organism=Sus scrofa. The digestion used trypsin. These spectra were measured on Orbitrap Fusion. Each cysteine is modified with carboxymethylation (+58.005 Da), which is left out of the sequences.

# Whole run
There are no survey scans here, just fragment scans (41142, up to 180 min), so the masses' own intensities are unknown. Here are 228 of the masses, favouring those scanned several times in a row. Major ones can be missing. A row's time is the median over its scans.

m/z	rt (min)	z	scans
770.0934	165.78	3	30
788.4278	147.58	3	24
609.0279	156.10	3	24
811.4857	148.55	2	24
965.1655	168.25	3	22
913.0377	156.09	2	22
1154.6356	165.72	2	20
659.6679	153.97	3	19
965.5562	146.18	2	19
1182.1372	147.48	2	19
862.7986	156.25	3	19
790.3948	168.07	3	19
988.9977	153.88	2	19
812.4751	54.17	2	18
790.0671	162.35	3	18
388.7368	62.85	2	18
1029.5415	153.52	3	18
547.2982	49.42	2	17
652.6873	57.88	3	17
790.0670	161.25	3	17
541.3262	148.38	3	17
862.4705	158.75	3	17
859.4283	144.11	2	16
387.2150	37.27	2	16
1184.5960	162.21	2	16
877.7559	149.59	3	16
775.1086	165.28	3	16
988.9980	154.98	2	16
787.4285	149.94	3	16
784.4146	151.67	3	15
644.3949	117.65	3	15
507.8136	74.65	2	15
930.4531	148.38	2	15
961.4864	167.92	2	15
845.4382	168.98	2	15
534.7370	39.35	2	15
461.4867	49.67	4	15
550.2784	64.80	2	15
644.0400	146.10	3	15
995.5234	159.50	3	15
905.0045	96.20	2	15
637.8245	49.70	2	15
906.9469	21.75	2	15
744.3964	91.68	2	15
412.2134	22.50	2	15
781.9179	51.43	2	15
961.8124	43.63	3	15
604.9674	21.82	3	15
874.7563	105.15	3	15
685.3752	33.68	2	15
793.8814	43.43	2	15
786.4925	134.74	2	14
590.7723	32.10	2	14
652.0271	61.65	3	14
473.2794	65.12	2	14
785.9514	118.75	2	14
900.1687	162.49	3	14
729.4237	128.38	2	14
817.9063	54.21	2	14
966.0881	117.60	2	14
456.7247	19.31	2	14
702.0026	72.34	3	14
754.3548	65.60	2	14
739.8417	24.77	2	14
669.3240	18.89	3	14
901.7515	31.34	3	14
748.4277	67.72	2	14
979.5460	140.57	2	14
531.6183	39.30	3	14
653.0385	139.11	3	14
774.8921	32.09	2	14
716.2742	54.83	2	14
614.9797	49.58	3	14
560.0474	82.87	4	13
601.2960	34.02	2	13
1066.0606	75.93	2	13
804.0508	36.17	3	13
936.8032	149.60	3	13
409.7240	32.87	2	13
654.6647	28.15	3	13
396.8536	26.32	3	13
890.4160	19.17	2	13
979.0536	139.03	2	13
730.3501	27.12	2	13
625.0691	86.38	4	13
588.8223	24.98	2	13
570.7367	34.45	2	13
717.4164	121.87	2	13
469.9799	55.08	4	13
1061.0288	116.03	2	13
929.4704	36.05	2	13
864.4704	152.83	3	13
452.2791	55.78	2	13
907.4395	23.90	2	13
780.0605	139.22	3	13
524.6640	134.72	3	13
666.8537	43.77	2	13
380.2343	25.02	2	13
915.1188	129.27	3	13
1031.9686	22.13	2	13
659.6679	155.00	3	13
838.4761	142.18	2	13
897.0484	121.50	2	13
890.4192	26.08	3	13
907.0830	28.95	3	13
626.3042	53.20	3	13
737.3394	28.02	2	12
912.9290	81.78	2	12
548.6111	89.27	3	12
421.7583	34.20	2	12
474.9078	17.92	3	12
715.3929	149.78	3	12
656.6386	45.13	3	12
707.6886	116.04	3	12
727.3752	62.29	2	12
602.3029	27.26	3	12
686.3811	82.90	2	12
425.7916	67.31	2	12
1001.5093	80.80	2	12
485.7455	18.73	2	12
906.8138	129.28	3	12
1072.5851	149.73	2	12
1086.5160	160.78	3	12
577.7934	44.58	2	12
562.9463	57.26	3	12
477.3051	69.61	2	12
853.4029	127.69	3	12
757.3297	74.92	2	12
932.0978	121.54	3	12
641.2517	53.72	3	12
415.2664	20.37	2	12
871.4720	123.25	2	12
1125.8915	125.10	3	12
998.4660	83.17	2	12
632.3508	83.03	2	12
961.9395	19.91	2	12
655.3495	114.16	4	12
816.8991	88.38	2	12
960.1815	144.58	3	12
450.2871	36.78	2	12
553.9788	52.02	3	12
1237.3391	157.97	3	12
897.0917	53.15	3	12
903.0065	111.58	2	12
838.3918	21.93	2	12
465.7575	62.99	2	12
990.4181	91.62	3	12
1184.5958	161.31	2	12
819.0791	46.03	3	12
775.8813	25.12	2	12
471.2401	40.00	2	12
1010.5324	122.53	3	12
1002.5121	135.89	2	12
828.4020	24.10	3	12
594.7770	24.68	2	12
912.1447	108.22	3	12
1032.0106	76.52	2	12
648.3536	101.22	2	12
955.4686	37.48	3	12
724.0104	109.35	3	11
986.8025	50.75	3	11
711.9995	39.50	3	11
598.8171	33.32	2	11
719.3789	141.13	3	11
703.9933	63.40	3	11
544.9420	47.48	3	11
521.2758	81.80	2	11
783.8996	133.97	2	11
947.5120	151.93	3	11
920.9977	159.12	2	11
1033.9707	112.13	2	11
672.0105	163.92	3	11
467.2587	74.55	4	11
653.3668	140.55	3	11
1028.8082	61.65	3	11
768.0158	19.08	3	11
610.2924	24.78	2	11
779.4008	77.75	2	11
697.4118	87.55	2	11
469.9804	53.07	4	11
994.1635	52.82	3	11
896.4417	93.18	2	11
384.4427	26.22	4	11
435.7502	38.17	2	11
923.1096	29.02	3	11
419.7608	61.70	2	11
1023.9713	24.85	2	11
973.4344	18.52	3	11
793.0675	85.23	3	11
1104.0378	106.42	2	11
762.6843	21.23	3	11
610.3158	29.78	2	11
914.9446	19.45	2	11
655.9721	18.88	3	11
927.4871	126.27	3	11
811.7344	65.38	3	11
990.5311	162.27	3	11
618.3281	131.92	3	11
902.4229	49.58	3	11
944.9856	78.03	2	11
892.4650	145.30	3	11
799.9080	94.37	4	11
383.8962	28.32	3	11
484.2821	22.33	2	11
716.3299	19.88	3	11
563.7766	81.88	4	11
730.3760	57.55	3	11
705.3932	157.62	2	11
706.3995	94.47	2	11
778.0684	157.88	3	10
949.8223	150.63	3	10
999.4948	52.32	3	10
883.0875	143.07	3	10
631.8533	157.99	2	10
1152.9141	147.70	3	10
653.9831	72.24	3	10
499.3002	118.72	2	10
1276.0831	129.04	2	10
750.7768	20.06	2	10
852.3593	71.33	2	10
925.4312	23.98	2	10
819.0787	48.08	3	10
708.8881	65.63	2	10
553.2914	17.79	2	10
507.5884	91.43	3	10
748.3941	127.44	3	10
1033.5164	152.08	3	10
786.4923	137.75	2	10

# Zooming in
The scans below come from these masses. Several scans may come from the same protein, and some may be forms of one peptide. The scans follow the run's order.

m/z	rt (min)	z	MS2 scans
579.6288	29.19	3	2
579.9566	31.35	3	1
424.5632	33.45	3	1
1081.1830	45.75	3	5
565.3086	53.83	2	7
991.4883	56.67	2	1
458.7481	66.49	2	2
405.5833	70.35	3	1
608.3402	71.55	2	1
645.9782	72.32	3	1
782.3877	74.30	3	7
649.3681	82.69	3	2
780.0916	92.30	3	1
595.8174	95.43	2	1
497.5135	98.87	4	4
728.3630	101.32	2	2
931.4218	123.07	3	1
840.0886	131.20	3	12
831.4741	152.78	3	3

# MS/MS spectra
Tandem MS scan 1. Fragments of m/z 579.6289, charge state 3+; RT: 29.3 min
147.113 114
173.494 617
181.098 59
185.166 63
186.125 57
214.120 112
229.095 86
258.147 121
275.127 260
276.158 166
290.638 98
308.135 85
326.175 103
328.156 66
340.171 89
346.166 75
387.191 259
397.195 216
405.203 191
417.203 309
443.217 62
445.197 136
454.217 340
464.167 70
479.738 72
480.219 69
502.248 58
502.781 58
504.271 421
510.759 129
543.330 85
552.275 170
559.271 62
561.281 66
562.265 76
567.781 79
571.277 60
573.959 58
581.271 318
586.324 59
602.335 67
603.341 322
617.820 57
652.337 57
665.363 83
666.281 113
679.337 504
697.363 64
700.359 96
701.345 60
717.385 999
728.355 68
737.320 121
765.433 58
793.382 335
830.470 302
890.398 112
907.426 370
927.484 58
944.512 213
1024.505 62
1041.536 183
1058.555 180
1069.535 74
Rank 1: HHAAYVNNLNVVEEK
P(correct): 99%
From: Superoxide dismutase (A0A480YQL4)
Fragment ions:
y1: 147.113
int. VN-CO: 186.125
int. VN: 214.120
int. NN: 229.095
y2-H2O: 258.147
b2: 275.127
y2: 276.158
b5^2: 290.638
b3-H2O: 328.156
b6^2: 340.171
b3: 346.166
y3-H2O: 387.191
b7^2: 397.195
y3: 405.203
b4: 417.203
b8^2: 454.217
b9-NH3^2: 502.248
y4: 504.271
b9^2: 510.759
b10-NH3^2: 559.271
b10^2: 567.781
precursor-NH3^3: 573.959
y5: 603.341
y11-NH3^2: 652.337
b6: 679.337
y6-NH3: 700.359
y6: 717.385
b7: 793.382
y7: 830.470
b8-NH3: 890.398
b8: 907.426
y8-NH3: 927.484
y8: 944.512
y9-NH3: 1041.536
y9: 1058.555

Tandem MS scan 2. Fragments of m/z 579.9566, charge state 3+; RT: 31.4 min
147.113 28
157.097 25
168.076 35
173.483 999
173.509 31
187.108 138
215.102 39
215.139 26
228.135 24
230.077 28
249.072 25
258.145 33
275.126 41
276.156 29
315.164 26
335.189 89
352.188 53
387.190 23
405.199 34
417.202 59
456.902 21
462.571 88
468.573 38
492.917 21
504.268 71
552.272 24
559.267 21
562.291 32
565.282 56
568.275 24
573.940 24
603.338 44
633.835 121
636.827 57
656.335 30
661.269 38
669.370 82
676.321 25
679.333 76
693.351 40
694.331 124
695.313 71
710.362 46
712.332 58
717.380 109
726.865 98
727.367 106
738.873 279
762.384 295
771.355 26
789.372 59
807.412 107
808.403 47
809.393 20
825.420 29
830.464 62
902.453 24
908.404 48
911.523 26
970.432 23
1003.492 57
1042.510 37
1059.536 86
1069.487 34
Compared with scan 1, this peptide measures about 0.98 Da heavier. Shared peaks include scan 1's b6, y1, y2, y3, y4, y5, y6 and y7. Shifted by that mass, divided by the ion's charge: that scan's b8 to 908.404, b10^2 to 568.275, y9 to 1059.536.
Rank 1: HHAAYVNN(+0.98)LNVVEEK
P(correct): 80%
Also possible: HHAAYVN(+0.98)NLNVVEEK, probability 20%
The site of the modification is ambiguous.
From: Superoxide dismutase (A0A480YQL4)
Fragment ions for the leading candidate:
y1: 147.113
y2-H2O: 258.145
b2: 275.126
y2: 276.156
y3-H2O: 387.190
y3: 405.199
b4: 417.202
y4: 504.268
b10-H2O^2: 559.267
b10^2: 568.275
y5: 603.338
b6: 679.333
y6: 717.380
y7: 830.464
b8: 908.404
y9-NH3: 1042.510
y9: 1059.536

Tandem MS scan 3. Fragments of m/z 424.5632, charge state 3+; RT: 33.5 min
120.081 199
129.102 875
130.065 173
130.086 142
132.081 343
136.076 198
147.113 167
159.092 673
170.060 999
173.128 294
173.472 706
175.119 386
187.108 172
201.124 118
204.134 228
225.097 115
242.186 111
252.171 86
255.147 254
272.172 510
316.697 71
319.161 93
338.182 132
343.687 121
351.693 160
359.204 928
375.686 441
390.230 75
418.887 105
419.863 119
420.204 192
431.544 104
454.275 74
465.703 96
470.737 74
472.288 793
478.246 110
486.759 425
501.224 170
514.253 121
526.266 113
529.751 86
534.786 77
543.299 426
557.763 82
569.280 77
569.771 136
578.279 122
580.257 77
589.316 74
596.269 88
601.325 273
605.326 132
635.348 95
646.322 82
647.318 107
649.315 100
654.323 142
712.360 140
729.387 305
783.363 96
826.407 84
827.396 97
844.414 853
Rank 1: WLKDQELSPR
P(correct): 99%
From: NADH dehydrogenase [ubiquinone] 1 beta subcomplex subunit 6 (Q2EN80)
Fragment ions:
imm W: 159.092
int. LS-CO: 173.128
y1: 175.119
int. LS: 201.124
int. LK: 242.186
y2-NH3: 255.147
y2: 272.172
y3: 359.204
precursor-NH3^3: 418.887
y4-H2O: 454.275
y4: 472.288
y8-NH3^2: 478.246
y8^2: 486.759
b4-NH3: 526.266
y9-NH3^2: 534.786
y5: 601.325
b5-NH3: 654.323
y6-NH3: 712.360
y6: 729.387
b6-NH3: 783.363
y7-H2O: 826.407
y7-NH3: 827.396
y7: 844.414

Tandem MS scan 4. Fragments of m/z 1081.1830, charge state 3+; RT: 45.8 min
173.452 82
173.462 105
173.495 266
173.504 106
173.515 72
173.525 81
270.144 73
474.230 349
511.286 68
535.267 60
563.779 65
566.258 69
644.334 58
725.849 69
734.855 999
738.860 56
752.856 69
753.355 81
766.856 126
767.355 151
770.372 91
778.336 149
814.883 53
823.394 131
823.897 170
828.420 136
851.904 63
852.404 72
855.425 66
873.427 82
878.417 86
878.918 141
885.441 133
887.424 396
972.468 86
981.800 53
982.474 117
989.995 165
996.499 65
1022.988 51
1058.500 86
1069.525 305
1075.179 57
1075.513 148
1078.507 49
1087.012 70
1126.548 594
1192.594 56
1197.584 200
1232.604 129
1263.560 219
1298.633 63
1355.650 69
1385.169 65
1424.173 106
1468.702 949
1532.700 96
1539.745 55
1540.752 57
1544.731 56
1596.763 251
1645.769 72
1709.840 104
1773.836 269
Rank 1: no confident match

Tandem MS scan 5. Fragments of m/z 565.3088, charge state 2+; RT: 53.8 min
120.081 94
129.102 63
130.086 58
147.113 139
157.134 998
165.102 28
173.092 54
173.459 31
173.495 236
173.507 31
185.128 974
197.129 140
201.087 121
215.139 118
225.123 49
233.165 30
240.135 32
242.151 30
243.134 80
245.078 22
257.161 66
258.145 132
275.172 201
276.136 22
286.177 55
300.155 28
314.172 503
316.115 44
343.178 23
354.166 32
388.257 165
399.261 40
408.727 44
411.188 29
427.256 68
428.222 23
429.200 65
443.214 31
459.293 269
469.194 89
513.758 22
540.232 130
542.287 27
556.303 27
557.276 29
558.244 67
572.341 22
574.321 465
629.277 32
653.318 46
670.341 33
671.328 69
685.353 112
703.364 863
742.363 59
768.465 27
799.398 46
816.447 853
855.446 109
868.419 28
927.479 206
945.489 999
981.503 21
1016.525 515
Rank 1: LAELEDALQK
P(correct): 99%
From: Keratin, type II cytoskeletal 5 (A0A4X1WBQ8) (or a close relative)
Fragment ions:
y1-H2O: 129.102
y1-NH3: 130.086
y1: 147.113
a2: 157.134
int. AE-CO: 173.092
b2: 185.128
int. AE: 201.087
int. EL-CO: 215.139
int. EL-H2O: 225.123
int. LQ: 242.151
int. EL: 243.134
int. ED: 245.078
y2-H2O: 257.161
y2-NH3: 258.145
y2: 275.172
a3: 286.177
int. DAL: 300.155
b3: 314.172
int. EDA: 316.115
y6-H2O^2: 343.178
y3: 388.257
a4: 399.261
y7^2: 408.727
b4: 427.256
int. LEDA: 429.200
int. AELE: 443.214
y4: 459.293
b5: 556.303
y5: 574.321
b6-H2O: 653.318
b6: 671.328
y6-H2O: 685.353
y6: 703.364
b7: 742.363
y7: 816.447
b8: 855.446
y8-H2O: 927.479
y8: 945.489
y9: 1016.525

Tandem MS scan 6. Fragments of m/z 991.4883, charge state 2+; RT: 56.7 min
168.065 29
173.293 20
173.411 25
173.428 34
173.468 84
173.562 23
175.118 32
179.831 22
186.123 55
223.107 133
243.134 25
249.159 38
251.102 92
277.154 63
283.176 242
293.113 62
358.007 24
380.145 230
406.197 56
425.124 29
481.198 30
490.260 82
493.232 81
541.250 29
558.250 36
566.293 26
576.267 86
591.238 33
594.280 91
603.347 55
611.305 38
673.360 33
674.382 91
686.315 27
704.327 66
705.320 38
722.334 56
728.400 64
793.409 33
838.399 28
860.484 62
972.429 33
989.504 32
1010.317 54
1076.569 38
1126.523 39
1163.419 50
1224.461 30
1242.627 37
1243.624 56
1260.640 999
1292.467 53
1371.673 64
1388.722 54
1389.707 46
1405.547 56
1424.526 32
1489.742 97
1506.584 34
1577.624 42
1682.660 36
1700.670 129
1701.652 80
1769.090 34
Rank 1: SYELTQPSSESVALGNTAK
P(correct): 99%
From: Ig-like domain-containing protein (A0A8D0UM07)
Fragment ions:
a2: 223.107
int. EL: 243.134
b2: 251.102
int. YE: 293.113
b3: 380.145
int. YEL: 406.197
y5: 490.260
b4: 493.232
b5-H2O: 576.267
b5: 594.280
y6: 603.347
y7: 674.382
b6-H2O: 704.327
b6-NH3: 705.320
b6: 722.334
y16-NH3^2: 793.409
y9: 860.484
y11: 1076.569
y13-H2O: 1242.627
y13-NH3: 1243.624
y13: 1260.640
y14-NH3: 1371.673
y14: 1388.722
y15: 1489.742

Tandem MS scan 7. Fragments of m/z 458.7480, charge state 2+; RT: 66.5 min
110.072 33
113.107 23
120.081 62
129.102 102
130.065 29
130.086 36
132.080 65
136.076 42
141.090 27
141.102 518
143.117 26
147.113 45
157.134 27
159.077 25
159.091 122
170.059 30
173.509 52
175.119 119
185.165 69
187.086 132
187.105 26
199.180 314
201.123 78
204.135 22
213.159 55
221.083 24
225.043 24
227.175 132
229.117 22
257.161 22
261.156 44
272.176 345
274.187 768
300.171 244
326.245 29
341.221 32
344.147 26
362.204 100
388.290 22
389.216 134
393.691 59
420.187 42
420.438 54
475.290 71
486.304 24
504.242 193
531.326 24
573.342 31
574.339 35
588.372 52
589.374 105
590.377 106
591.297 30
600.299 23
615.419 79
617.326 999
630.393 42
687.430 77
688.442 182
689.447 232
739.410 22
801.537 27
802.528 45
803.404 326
Rank 1: IWLDDVR
P(correct): 99%
From: Soluble scavenger receptor cysteine-rich domain-containing protein SSC5D (SSC5D, A0A287BCA4)
Fragment ions:
imm W: 159.091
y1: 175.119
int. LD-CO: 201.123
int. LD: 229.117
y2-NH3: 257.161
a2: 272.176
y2: 274.187
b2: 300.171
int. LDD: 344.147
y3: 389.216
y6-NH3^2: 393.691
y4: 504.242
y5-NH3: 600.299
y5: 617.326
y6: 803.404

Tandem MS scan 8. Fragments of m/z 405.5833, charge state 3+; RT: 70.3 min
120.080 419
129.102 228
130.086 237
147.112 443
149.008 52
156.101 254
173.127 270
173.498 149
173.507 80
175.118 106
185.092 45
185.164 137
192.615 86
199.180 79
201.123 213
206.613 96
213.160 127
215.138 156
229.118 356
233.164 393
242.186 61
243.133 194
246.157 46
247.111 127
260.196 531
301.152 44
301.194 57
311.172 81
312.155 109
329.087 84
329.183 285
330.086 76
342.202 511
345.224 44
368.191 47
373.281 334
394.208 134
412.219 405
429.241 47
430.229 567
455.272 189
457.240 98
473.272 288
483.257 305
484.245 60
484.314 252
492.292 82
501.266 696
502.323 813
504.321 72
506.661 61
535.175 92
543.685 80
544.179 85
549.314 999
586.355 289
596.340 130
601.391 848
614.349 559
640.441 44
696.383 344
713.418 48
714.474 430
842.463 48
Rank 1: LLSGGSVLDIIK
P(correct): 90%
From: Serine/threonine-protein kinase OSR1 (OXSR1, Q863I2)
Fragment ions:
y1-H2O: 129.102
y1-NH3: 130.086
y1: 147.112
a2: 199.180
y2-H2O: 242.186
y2: 260.196
int. GGSV: 301.152
int. LDI: 342.202
y3: 373.281
a7: 586.355
b7-H2O: 596.340
y5: 601.391
b7: 614.349
b9: 842.463

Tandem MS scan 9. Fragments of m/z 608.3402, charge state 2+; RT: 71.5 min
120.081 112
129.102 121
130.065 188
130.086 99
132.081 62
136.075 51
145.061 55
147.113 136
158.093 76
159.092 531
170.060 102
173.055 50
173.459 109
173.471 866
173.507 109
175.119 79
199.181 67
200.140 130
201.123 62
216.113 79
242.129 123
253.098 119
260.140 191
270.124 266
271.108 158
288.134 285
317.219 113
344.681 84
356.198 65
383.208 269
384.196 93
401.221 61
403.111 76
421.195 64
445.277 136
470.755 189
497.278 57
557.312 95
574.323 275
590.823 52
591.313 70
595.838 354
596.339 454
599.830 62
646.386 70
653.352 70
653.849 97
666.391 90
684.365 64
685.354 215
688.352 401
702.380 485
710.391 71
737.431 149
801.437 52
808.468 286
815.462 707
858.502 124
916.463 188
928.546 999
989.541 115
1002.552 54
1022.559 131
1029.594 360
Rank 1: WTLLQEQGIK
P(correct): 99%
From: a variant or close relative of Keratin, type II cytoskeletal 5 (A0A4X1WBQ8)
Fragment ions:
y1-H2O: 129.102
y1-NH3: 130.086
y1: 147.113
imm W: 159.092
a2: 260.140
b2-H2O: 270.124
b2: 288.134
y3: 317.219
b3-H2O: 383.208
b3: 401.221
y4: 445.277
y5: 574.323
precursor-NH3^2: 599.830
y6-H2O: 684.365
y6-NH3: 685.354
y6: 702.380
y7: 815.462
y8: 928.546
y9: 1029.594

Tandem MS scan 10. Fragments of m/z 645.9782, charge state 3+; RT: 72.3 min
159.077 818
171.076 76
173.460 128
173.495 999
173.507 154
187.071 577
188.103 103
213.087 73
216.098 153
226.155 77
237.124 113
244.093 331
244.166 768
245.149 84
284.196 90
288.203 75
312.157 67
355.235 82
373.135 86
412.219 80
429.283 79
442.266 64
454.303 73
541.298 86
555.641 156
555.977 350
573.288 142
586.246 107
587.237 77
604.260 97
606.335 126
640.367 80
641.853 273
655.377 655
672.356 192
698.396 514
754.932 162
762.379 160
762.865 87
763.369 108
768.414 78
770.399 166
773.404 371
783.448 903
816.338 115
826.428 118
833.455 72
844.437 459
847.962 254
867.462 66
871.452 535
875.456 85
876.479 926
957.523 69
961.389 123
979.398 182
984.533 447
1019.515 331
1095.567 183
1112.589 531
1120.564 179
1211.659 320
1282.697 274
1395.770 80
Rank 1: NTSTEAPDYLATVDVDPK
P(correct): 99%
From: Methanethiol oxidase (SELENBP1, A0A8D1G709)
Fragment ions:
a2: 188.103
b2: 216.098
y2-H2O: 226.155
y2: 244.166
y5: 573.288
b6-H2O: 586.246
b6-NH3: 587.237
b6: 604.260
y6: 672.356
y7: 773.404
b8: 816.338
y8-H2O: 826.428
y8: 844.437
y9: 957.523
b9-H2O: 961.389
b9: 979.398
Likely interfering peptide: DAGEGLLAVQITDPEGKPK, charge 3, m/z 646.68; its peaks: b2 187.071, b3 244.093, b4 373.135, y4 429.283, y6 655.377, y7 770.399, y8 871.452, y9 984.533, y10 1112.589, y11 1211.659, y12 1282.697

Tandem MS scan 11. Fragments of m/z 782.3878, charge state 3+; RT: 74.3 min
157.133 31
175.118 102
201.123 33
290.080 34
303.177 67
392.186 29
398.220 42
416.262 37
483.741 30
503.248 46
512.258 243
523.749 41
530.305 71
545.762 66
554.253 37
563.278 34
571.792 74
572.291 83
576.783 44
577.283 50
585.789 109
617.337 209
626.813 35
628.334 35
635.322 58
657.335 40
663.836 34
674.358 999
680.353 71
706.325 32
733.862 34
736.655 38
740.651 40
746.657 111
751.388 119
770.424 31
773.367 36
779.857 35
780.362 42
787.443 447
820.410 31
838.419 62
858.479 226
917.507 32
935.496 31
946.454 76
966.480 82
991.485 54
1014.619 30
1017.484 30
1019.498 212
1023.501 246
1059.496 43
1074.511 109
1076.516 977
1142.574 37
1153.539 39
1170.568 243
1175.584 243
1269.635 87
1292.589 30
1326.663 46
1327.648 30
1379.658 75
Rank 1: FLHNPAASQGFVGCALGSNIQR
P(correct): 99%
From: Methanethiol oxidase (SELENBP1, A0A8D1G709)
Fragment ions:
y1: 175.118
int. GCA: 290.080
y2: 303.177
b3: 398.220
y3: 416.262
b9^2: 483.741
b10-H2O^2: 503.248
b4: 512.258
y4: 530.305
b11-H2O^2: 576.783
b11-H2O^2 13C: 577.283
b11^2: 585.789
y5: 617.337
b12-NH3^2: 626.813
b12^2: 635.322
y6-NH3: 657.335
b13^2: 663.836
y6: 674.358
b6: 680.353
b7: 751.388
y7-NH3: 770.424
b15^2: 779.857
b15^2 13C: 780.362
y7: 787.443
b8-H2O: 820.410
b8: 838.419
y8: 858.479
b9: 966.480
y9: 1019.498
b10: 1023.501
y10-NH3: 1059.496
y10: 1076.516
a11: 1142.574
b11-NH3: 1153.539
b11: 1170.568
y11: 1175.584
b12: 1269.635
b13: 1326.663

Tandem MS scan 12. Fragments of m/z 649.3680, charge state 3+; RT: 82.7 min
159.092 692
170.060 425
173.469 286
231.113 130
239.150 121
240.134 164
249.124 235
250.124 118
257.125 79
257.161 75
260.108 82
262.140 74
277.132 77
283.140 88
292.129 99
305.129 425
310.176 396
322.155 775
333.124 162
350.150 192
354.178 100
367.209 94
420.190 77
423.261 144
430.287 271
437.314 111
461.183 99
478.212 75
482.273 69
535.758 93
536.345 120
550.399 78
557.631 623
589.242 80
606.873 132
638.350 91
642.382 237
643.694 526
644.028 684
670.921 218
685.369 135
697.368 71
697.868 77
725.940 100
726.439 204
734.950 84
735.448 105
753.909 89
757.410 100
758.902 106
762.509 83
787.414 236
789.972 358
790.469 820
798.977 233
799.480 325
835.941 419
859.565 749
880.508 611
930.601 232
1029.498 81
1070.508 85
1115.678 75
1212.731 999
Rank 1: WYQQKPGQAPLLLIYK
P(correct): 99%
From: Ig-like domain-containing protein (A0A8D0UM07)
Fragment ions:
imm W: 159.092
int. QQ: 257.125
int. QK: 257.161
int. PGQ: 283.140
int. YQ: 292.129
y2: 310.176
a2: 322.155
b2: 350.150
int. PGQA: 354.178
int. YQQ: 420.190
y3: 423.261
y7^2: 430.287
int. PLLL: 437.314
b3-NH3: 461.183
b3: 478.212
int. QQKP: 482.273
b9-NH3^2: 535.758
y4: 536.345
int. PLLLI: 550.399
b4-NH3: 589.242
y11^2: 606.873
precursor-NH3^3: 643.694
precursor-NH3^3 13C: 644.028
y12^2: 670.921
b12-NH3^2: 697.368
b12-NH3^2 13C: 697.868
y13-NH3^2: 726.439
y13^2: 734.950
y13^2 13C: 735.448
b13-NH3^2: 753.909
y6: 762.509
y14-NH3^2: 790.469
y14^2: 798.977
y14^2 13C: 799.480
y7: 859.565
y15^2: 880.508
y8: 930.601
b9-NH3: 1070.508
y10: 1115.678
y11: 1212.731

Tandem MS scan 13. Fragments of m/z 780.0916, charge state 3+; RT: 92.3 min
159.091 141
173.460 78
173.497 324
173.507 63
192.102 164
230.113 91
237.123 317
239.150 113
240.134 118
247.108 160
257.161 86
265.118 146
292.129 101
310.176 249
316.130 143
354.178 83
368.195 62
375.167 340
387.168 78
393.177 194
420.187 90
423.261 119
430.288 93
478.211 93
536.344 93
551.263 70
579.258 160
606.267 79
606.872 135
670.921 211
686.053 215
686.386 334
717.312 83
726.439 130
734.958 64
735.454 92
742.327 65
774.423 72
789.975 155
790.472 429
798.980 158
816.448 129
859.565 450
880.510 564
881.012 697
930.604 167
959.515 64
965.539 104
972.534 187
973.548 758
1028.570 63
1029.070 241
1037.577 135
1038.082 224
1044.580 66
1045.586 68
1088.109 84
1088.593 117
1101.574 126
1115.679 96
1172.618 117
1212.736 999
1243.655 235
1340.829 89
Relative to scan 12, the neutral mass is about 392.17 Da heavier. Recurring here: that scan's y7^2, y8, y10, y11, y11^2, y12^2, y14^2 and y15^2. Shifted by that mass: that scan's b2 to 742.327 (b5 here).
Rank 1: YTQWYQQKPGQAPLLLIYK
P(correct): 99%
From: Ig-like domain-containing protein (A0A8D0UM07)
Fragment ions:
imm W: 159.091
int. TQ: 230.113
a2: 237.123
b2-H2O: 247.108
int. QK: 257.161
b2: 265.118
int. YQ: 292.129
y2: 310.176
int. PGQA: 354.178
b3-H2O: 375.167
b3: 393.177
int. YQQ: 420.187
y3: 423.261
y7^2: 430.288
int. QWY: 478.211
y4: 536.344
a4: 551.263
b4: 579.258
int. QWYQ: 606.267
y11^2: 606.872
y12^2: 670.921
y13-NH3^2: 726.439
b5: 742.327
precursor-NH3^3: 774.423
y14-NH3^2: 790.472
y14^2: 798.980
y7: 859.565
y15^2: 880.510
y15^2 13C: 881.012
y8: 930.604
y16^2: 973.548
y17-NH3^2: 1029.070
y17^2: 1037.577
y17^2 13C: 1038.082
y18^2: 1088.109
y10: 1115.679
y11: 1212.736
y12: 1340.829

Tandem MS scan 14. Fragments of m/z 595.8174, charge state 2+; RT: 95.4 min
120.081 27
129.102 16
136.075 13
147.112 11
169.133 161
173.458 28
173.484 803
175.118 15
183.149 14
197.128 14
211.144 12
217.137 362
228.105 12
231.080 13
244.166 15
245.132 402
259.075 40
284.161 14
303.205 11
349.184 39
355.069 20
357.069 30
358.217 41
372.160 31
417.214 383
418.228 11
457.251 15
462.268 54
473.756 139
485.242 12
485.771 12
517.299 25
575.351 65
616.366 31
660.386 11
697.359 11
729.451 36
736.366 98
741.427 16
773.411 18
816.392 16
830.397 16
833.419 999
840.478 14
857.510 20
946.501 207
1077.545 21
Rank 1: LMLPCLISSR
P(correct): 99%
From: Methanethiol oxidase (SELENBP1, A0A8D1G709)
Fragment ions:
y1: 175.118
int. LP-CO: 183.149
int. LP: 211.144
a2: 217.137
int. PC-CO: 231.080
b2: 245.132
int. PC: 259.075
y3: 349.184
b3: 358.217
int. LPC: 372.160
y7^2: 417.214
y4: 462.268
y8^2: 473.756
int. LPCL: 485.242
y5: 575.351
y6: 736.366
y7-NH3: 816.392
y7: 833.419
y8: 946.501
y9: 1077.545

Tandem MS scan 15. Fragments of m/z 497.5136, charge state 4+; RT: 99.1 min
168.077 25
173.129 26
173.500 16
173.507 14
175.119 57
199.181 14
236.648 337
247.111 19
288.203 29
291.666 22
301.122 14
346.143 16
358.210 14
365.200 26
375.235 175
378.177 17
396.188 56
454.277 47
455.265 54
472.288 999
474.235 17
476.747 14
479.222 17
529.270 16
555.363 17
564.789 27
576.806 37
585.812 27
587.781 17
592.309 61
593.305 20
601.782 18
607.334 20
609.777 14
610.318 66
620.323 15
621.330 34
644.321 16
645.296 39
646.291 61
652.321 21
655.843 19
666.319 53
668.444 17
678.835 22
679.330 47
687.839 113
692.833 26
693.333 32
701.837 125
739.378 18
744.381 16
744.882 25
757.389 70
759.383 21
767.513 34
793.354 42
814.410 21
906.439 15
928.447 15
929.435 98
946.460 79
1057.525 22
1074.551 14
Rank 1: no reliable match

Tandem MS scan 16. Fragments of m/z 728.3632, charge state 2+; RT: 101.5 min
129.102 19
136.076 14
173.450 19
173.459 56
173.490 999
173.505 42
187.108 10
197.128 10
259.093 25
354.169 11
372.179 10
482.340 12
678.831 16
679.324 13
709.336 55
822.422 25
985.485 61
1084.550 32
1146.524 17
Rank 1: EEIVYLPCIYR
P(correct): 99%
From: Methanethiol oxidase (SELENBP1, A0A8D1G709)
Fragment ions:
imm Y: 136.076
b2: 259.093
b3-H2O: 354.169
b3: 372.179
y5: 709.336
y6: 822.422
y7: 985.485
y8: 1084.550

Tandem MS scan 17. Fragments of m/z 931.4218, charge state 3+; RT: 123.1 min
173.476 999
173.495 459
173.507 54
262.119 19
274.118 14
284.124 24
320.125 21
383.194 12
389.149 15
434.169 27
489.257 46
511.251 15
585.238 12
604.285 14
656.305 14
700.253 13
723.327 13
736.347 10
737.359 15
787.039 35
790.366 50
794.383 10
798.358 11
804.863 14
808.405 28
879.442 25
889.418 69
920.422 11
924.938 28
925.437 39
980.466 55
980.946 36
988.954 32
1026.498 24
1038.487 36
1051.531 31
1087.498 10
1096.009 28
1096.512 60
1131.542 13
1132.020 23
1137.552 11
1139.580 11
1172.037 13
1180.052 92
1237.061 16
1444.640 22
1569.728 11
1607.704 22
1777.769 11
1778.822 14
Rank 1: DGFNPADVQAGLYGSCLHVWDWQR
P(correct): 99%
From: Methanethiol oxidase (SELENBP1, A0A8D1G709)
Fragment ions:
int. PAD: 284.124
b3: 320.125
int. PADV: 383.194
b4: 434.169
y3: 489.257
int. PADVQ: 511.251
b6-NH3: 585.238
y4: 604.285
b7-NH3: 700.253
y5: 790.366
y6: 889.418
y15^2: 924.938
precursor-H2O^3: 925.437
y16^2: 988.954
y7: 1026.498
y17^2: 1038.487
y18-NH3^2: 1087.498
y18^2: 1096.009
y18^2 13C: 1096.512
y19^2: 1131.542
y8: 1139.580
y20^2: 1180.052
y21^2: 1237.061
y11: 1444.640
y12: 1607.704

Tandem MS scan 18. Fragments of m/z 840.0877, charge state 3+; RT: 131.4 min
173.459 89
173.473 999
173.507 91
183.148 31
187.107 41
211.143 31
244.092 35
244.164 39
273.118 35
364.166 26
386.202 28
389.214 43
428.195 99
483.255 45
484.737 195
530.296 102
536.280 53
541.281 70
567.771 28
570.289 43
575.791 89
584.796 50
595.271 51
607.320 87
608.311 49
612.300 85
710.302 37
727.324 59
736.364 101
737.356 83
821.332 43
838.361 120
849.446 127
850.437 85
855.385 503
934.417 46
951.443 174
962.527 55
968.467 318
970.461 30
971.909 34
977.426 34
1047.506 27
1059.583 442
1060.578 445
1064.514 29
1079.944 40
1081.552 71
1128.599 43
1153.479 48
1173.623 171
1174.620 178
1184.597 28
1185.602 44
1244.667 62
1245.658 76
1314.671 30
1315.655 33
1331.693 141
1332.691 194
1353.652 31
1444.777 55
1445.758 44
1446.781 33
Rank 1: unassigned

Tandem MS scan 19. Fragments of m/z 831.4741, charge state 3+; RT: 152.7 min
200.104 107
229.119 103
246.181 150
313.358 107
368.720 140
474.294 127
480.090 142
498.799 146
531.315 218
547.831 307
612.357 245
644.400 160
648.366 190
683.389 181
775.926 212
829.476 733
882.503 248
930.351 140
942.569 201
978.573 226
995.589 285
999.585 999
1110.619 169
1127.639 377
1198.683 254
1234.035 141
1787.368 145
Rank 1: QALGLGLTQLVEAAQGLGQLGEVVK
P(correct): 99%
From: Soluble scavenger receptor cysteine-rich domain-containing protein SSC5D (SSC5D, A0A287BCA4)
Fragment ions:
b2: 200.104
int. VE: 229.119
y2: 246.181
y4: 474.294
y5: 531.315
y6: 644.400
y8: 829.476
b9: 882.503
y9: 942.569
b10-NH3: 978.573
b10: 995.589
y10: 999.585
y11-NH3: 1110.619
y11: 1127.639
y12: 1198.683

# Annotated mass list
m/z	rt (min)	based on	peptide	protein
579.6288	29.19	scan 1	HHAAYVNNLNVVEEK	Superoxide dismutase (A0A480YQL4)
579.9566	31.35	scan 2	HHAAYVNN(+0.98)LNVVEEK (site uncertain)	Superoxide dismutase (A0A480YQL4)
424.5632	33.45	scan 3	WLKDQELSPR	NADH dehydrogenase [ubiquinone] 1 beta subcomplex subunit 6 (Q2EN80)
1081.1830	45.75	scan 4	unlabelled	-
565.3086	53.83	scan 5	LAELEDALQK	Keratin, type II cytoskeletal 5 (A0A4X1WBQ8) (or a close relative)
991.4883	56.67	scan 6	SYELTQPSSESVALGNTAK	Ig-like domain-containing protein (A0A8D0UM07)
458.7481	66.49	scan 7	IWLDDVR	SSC5D
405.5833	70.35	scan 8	LLSGGSVLDIIK	OXSR1
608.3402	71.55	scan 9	WTLLQEQGIK	a variant or close relative of Keratin, type II cytoskeletal 5 (A0A4X1WBQ8)
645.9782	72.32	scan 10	NTSTEAPDYLATVDVDPK	SELENBP1
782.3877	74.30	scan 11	FLHNPAASQGFVGCALGSNIQR	SELENBP1
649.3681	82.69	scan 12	WYQQKPGQAPLLLIYK	Ig-like domain-containing protein (A0A8D0UM07)
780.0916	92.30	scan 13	YTQWYQQKPGQAPLLLIYK	Ig-like domain-containing protein (A0A8D0UM07)
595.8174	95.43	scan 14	LMLPCLISSR	SELENBP1
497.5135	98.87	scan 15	unlabelled	-
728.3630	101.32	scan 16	EEIVYLPCIYR	SELENBP1
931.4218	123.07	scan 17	DGFNPADVQAGLYGSCLHVWDWQR	SELENBP1
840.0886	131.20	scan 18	unlabelled	-
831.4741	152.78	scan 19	QALGLGLTQLVEAAQGLGQLGEVVK	SSC5D

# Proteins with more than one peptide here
- Scans 5 and 9: 2 peptides of Keratin, type II cytoskeletal 5 (A0A4X1WBQ8) or of its close relatives.
- Scans 6, 12 and 13: 3 peptides of Ig-like domain-containing protein (A0A8D0UM07). These scans cover residues 20-38 and 50-68 of its 180 residues.
- Scans 7 and 19: 2 peptides of Soluble scavenger receptor cysteine-rich domain-containing protein SSC5D (SSC5D, A0A287BCA4). These scans cover residues 667-673 and 1580-1604 of its 1634 residues.
- Scans 10, 11, 14, 16 and 17: 5 peptides of Methanethiol oxidase (SELENBP1, A0A8D1G709). These scans cover residues 33-61, 103-112, 221-244 and 264-285 of its 513 residues.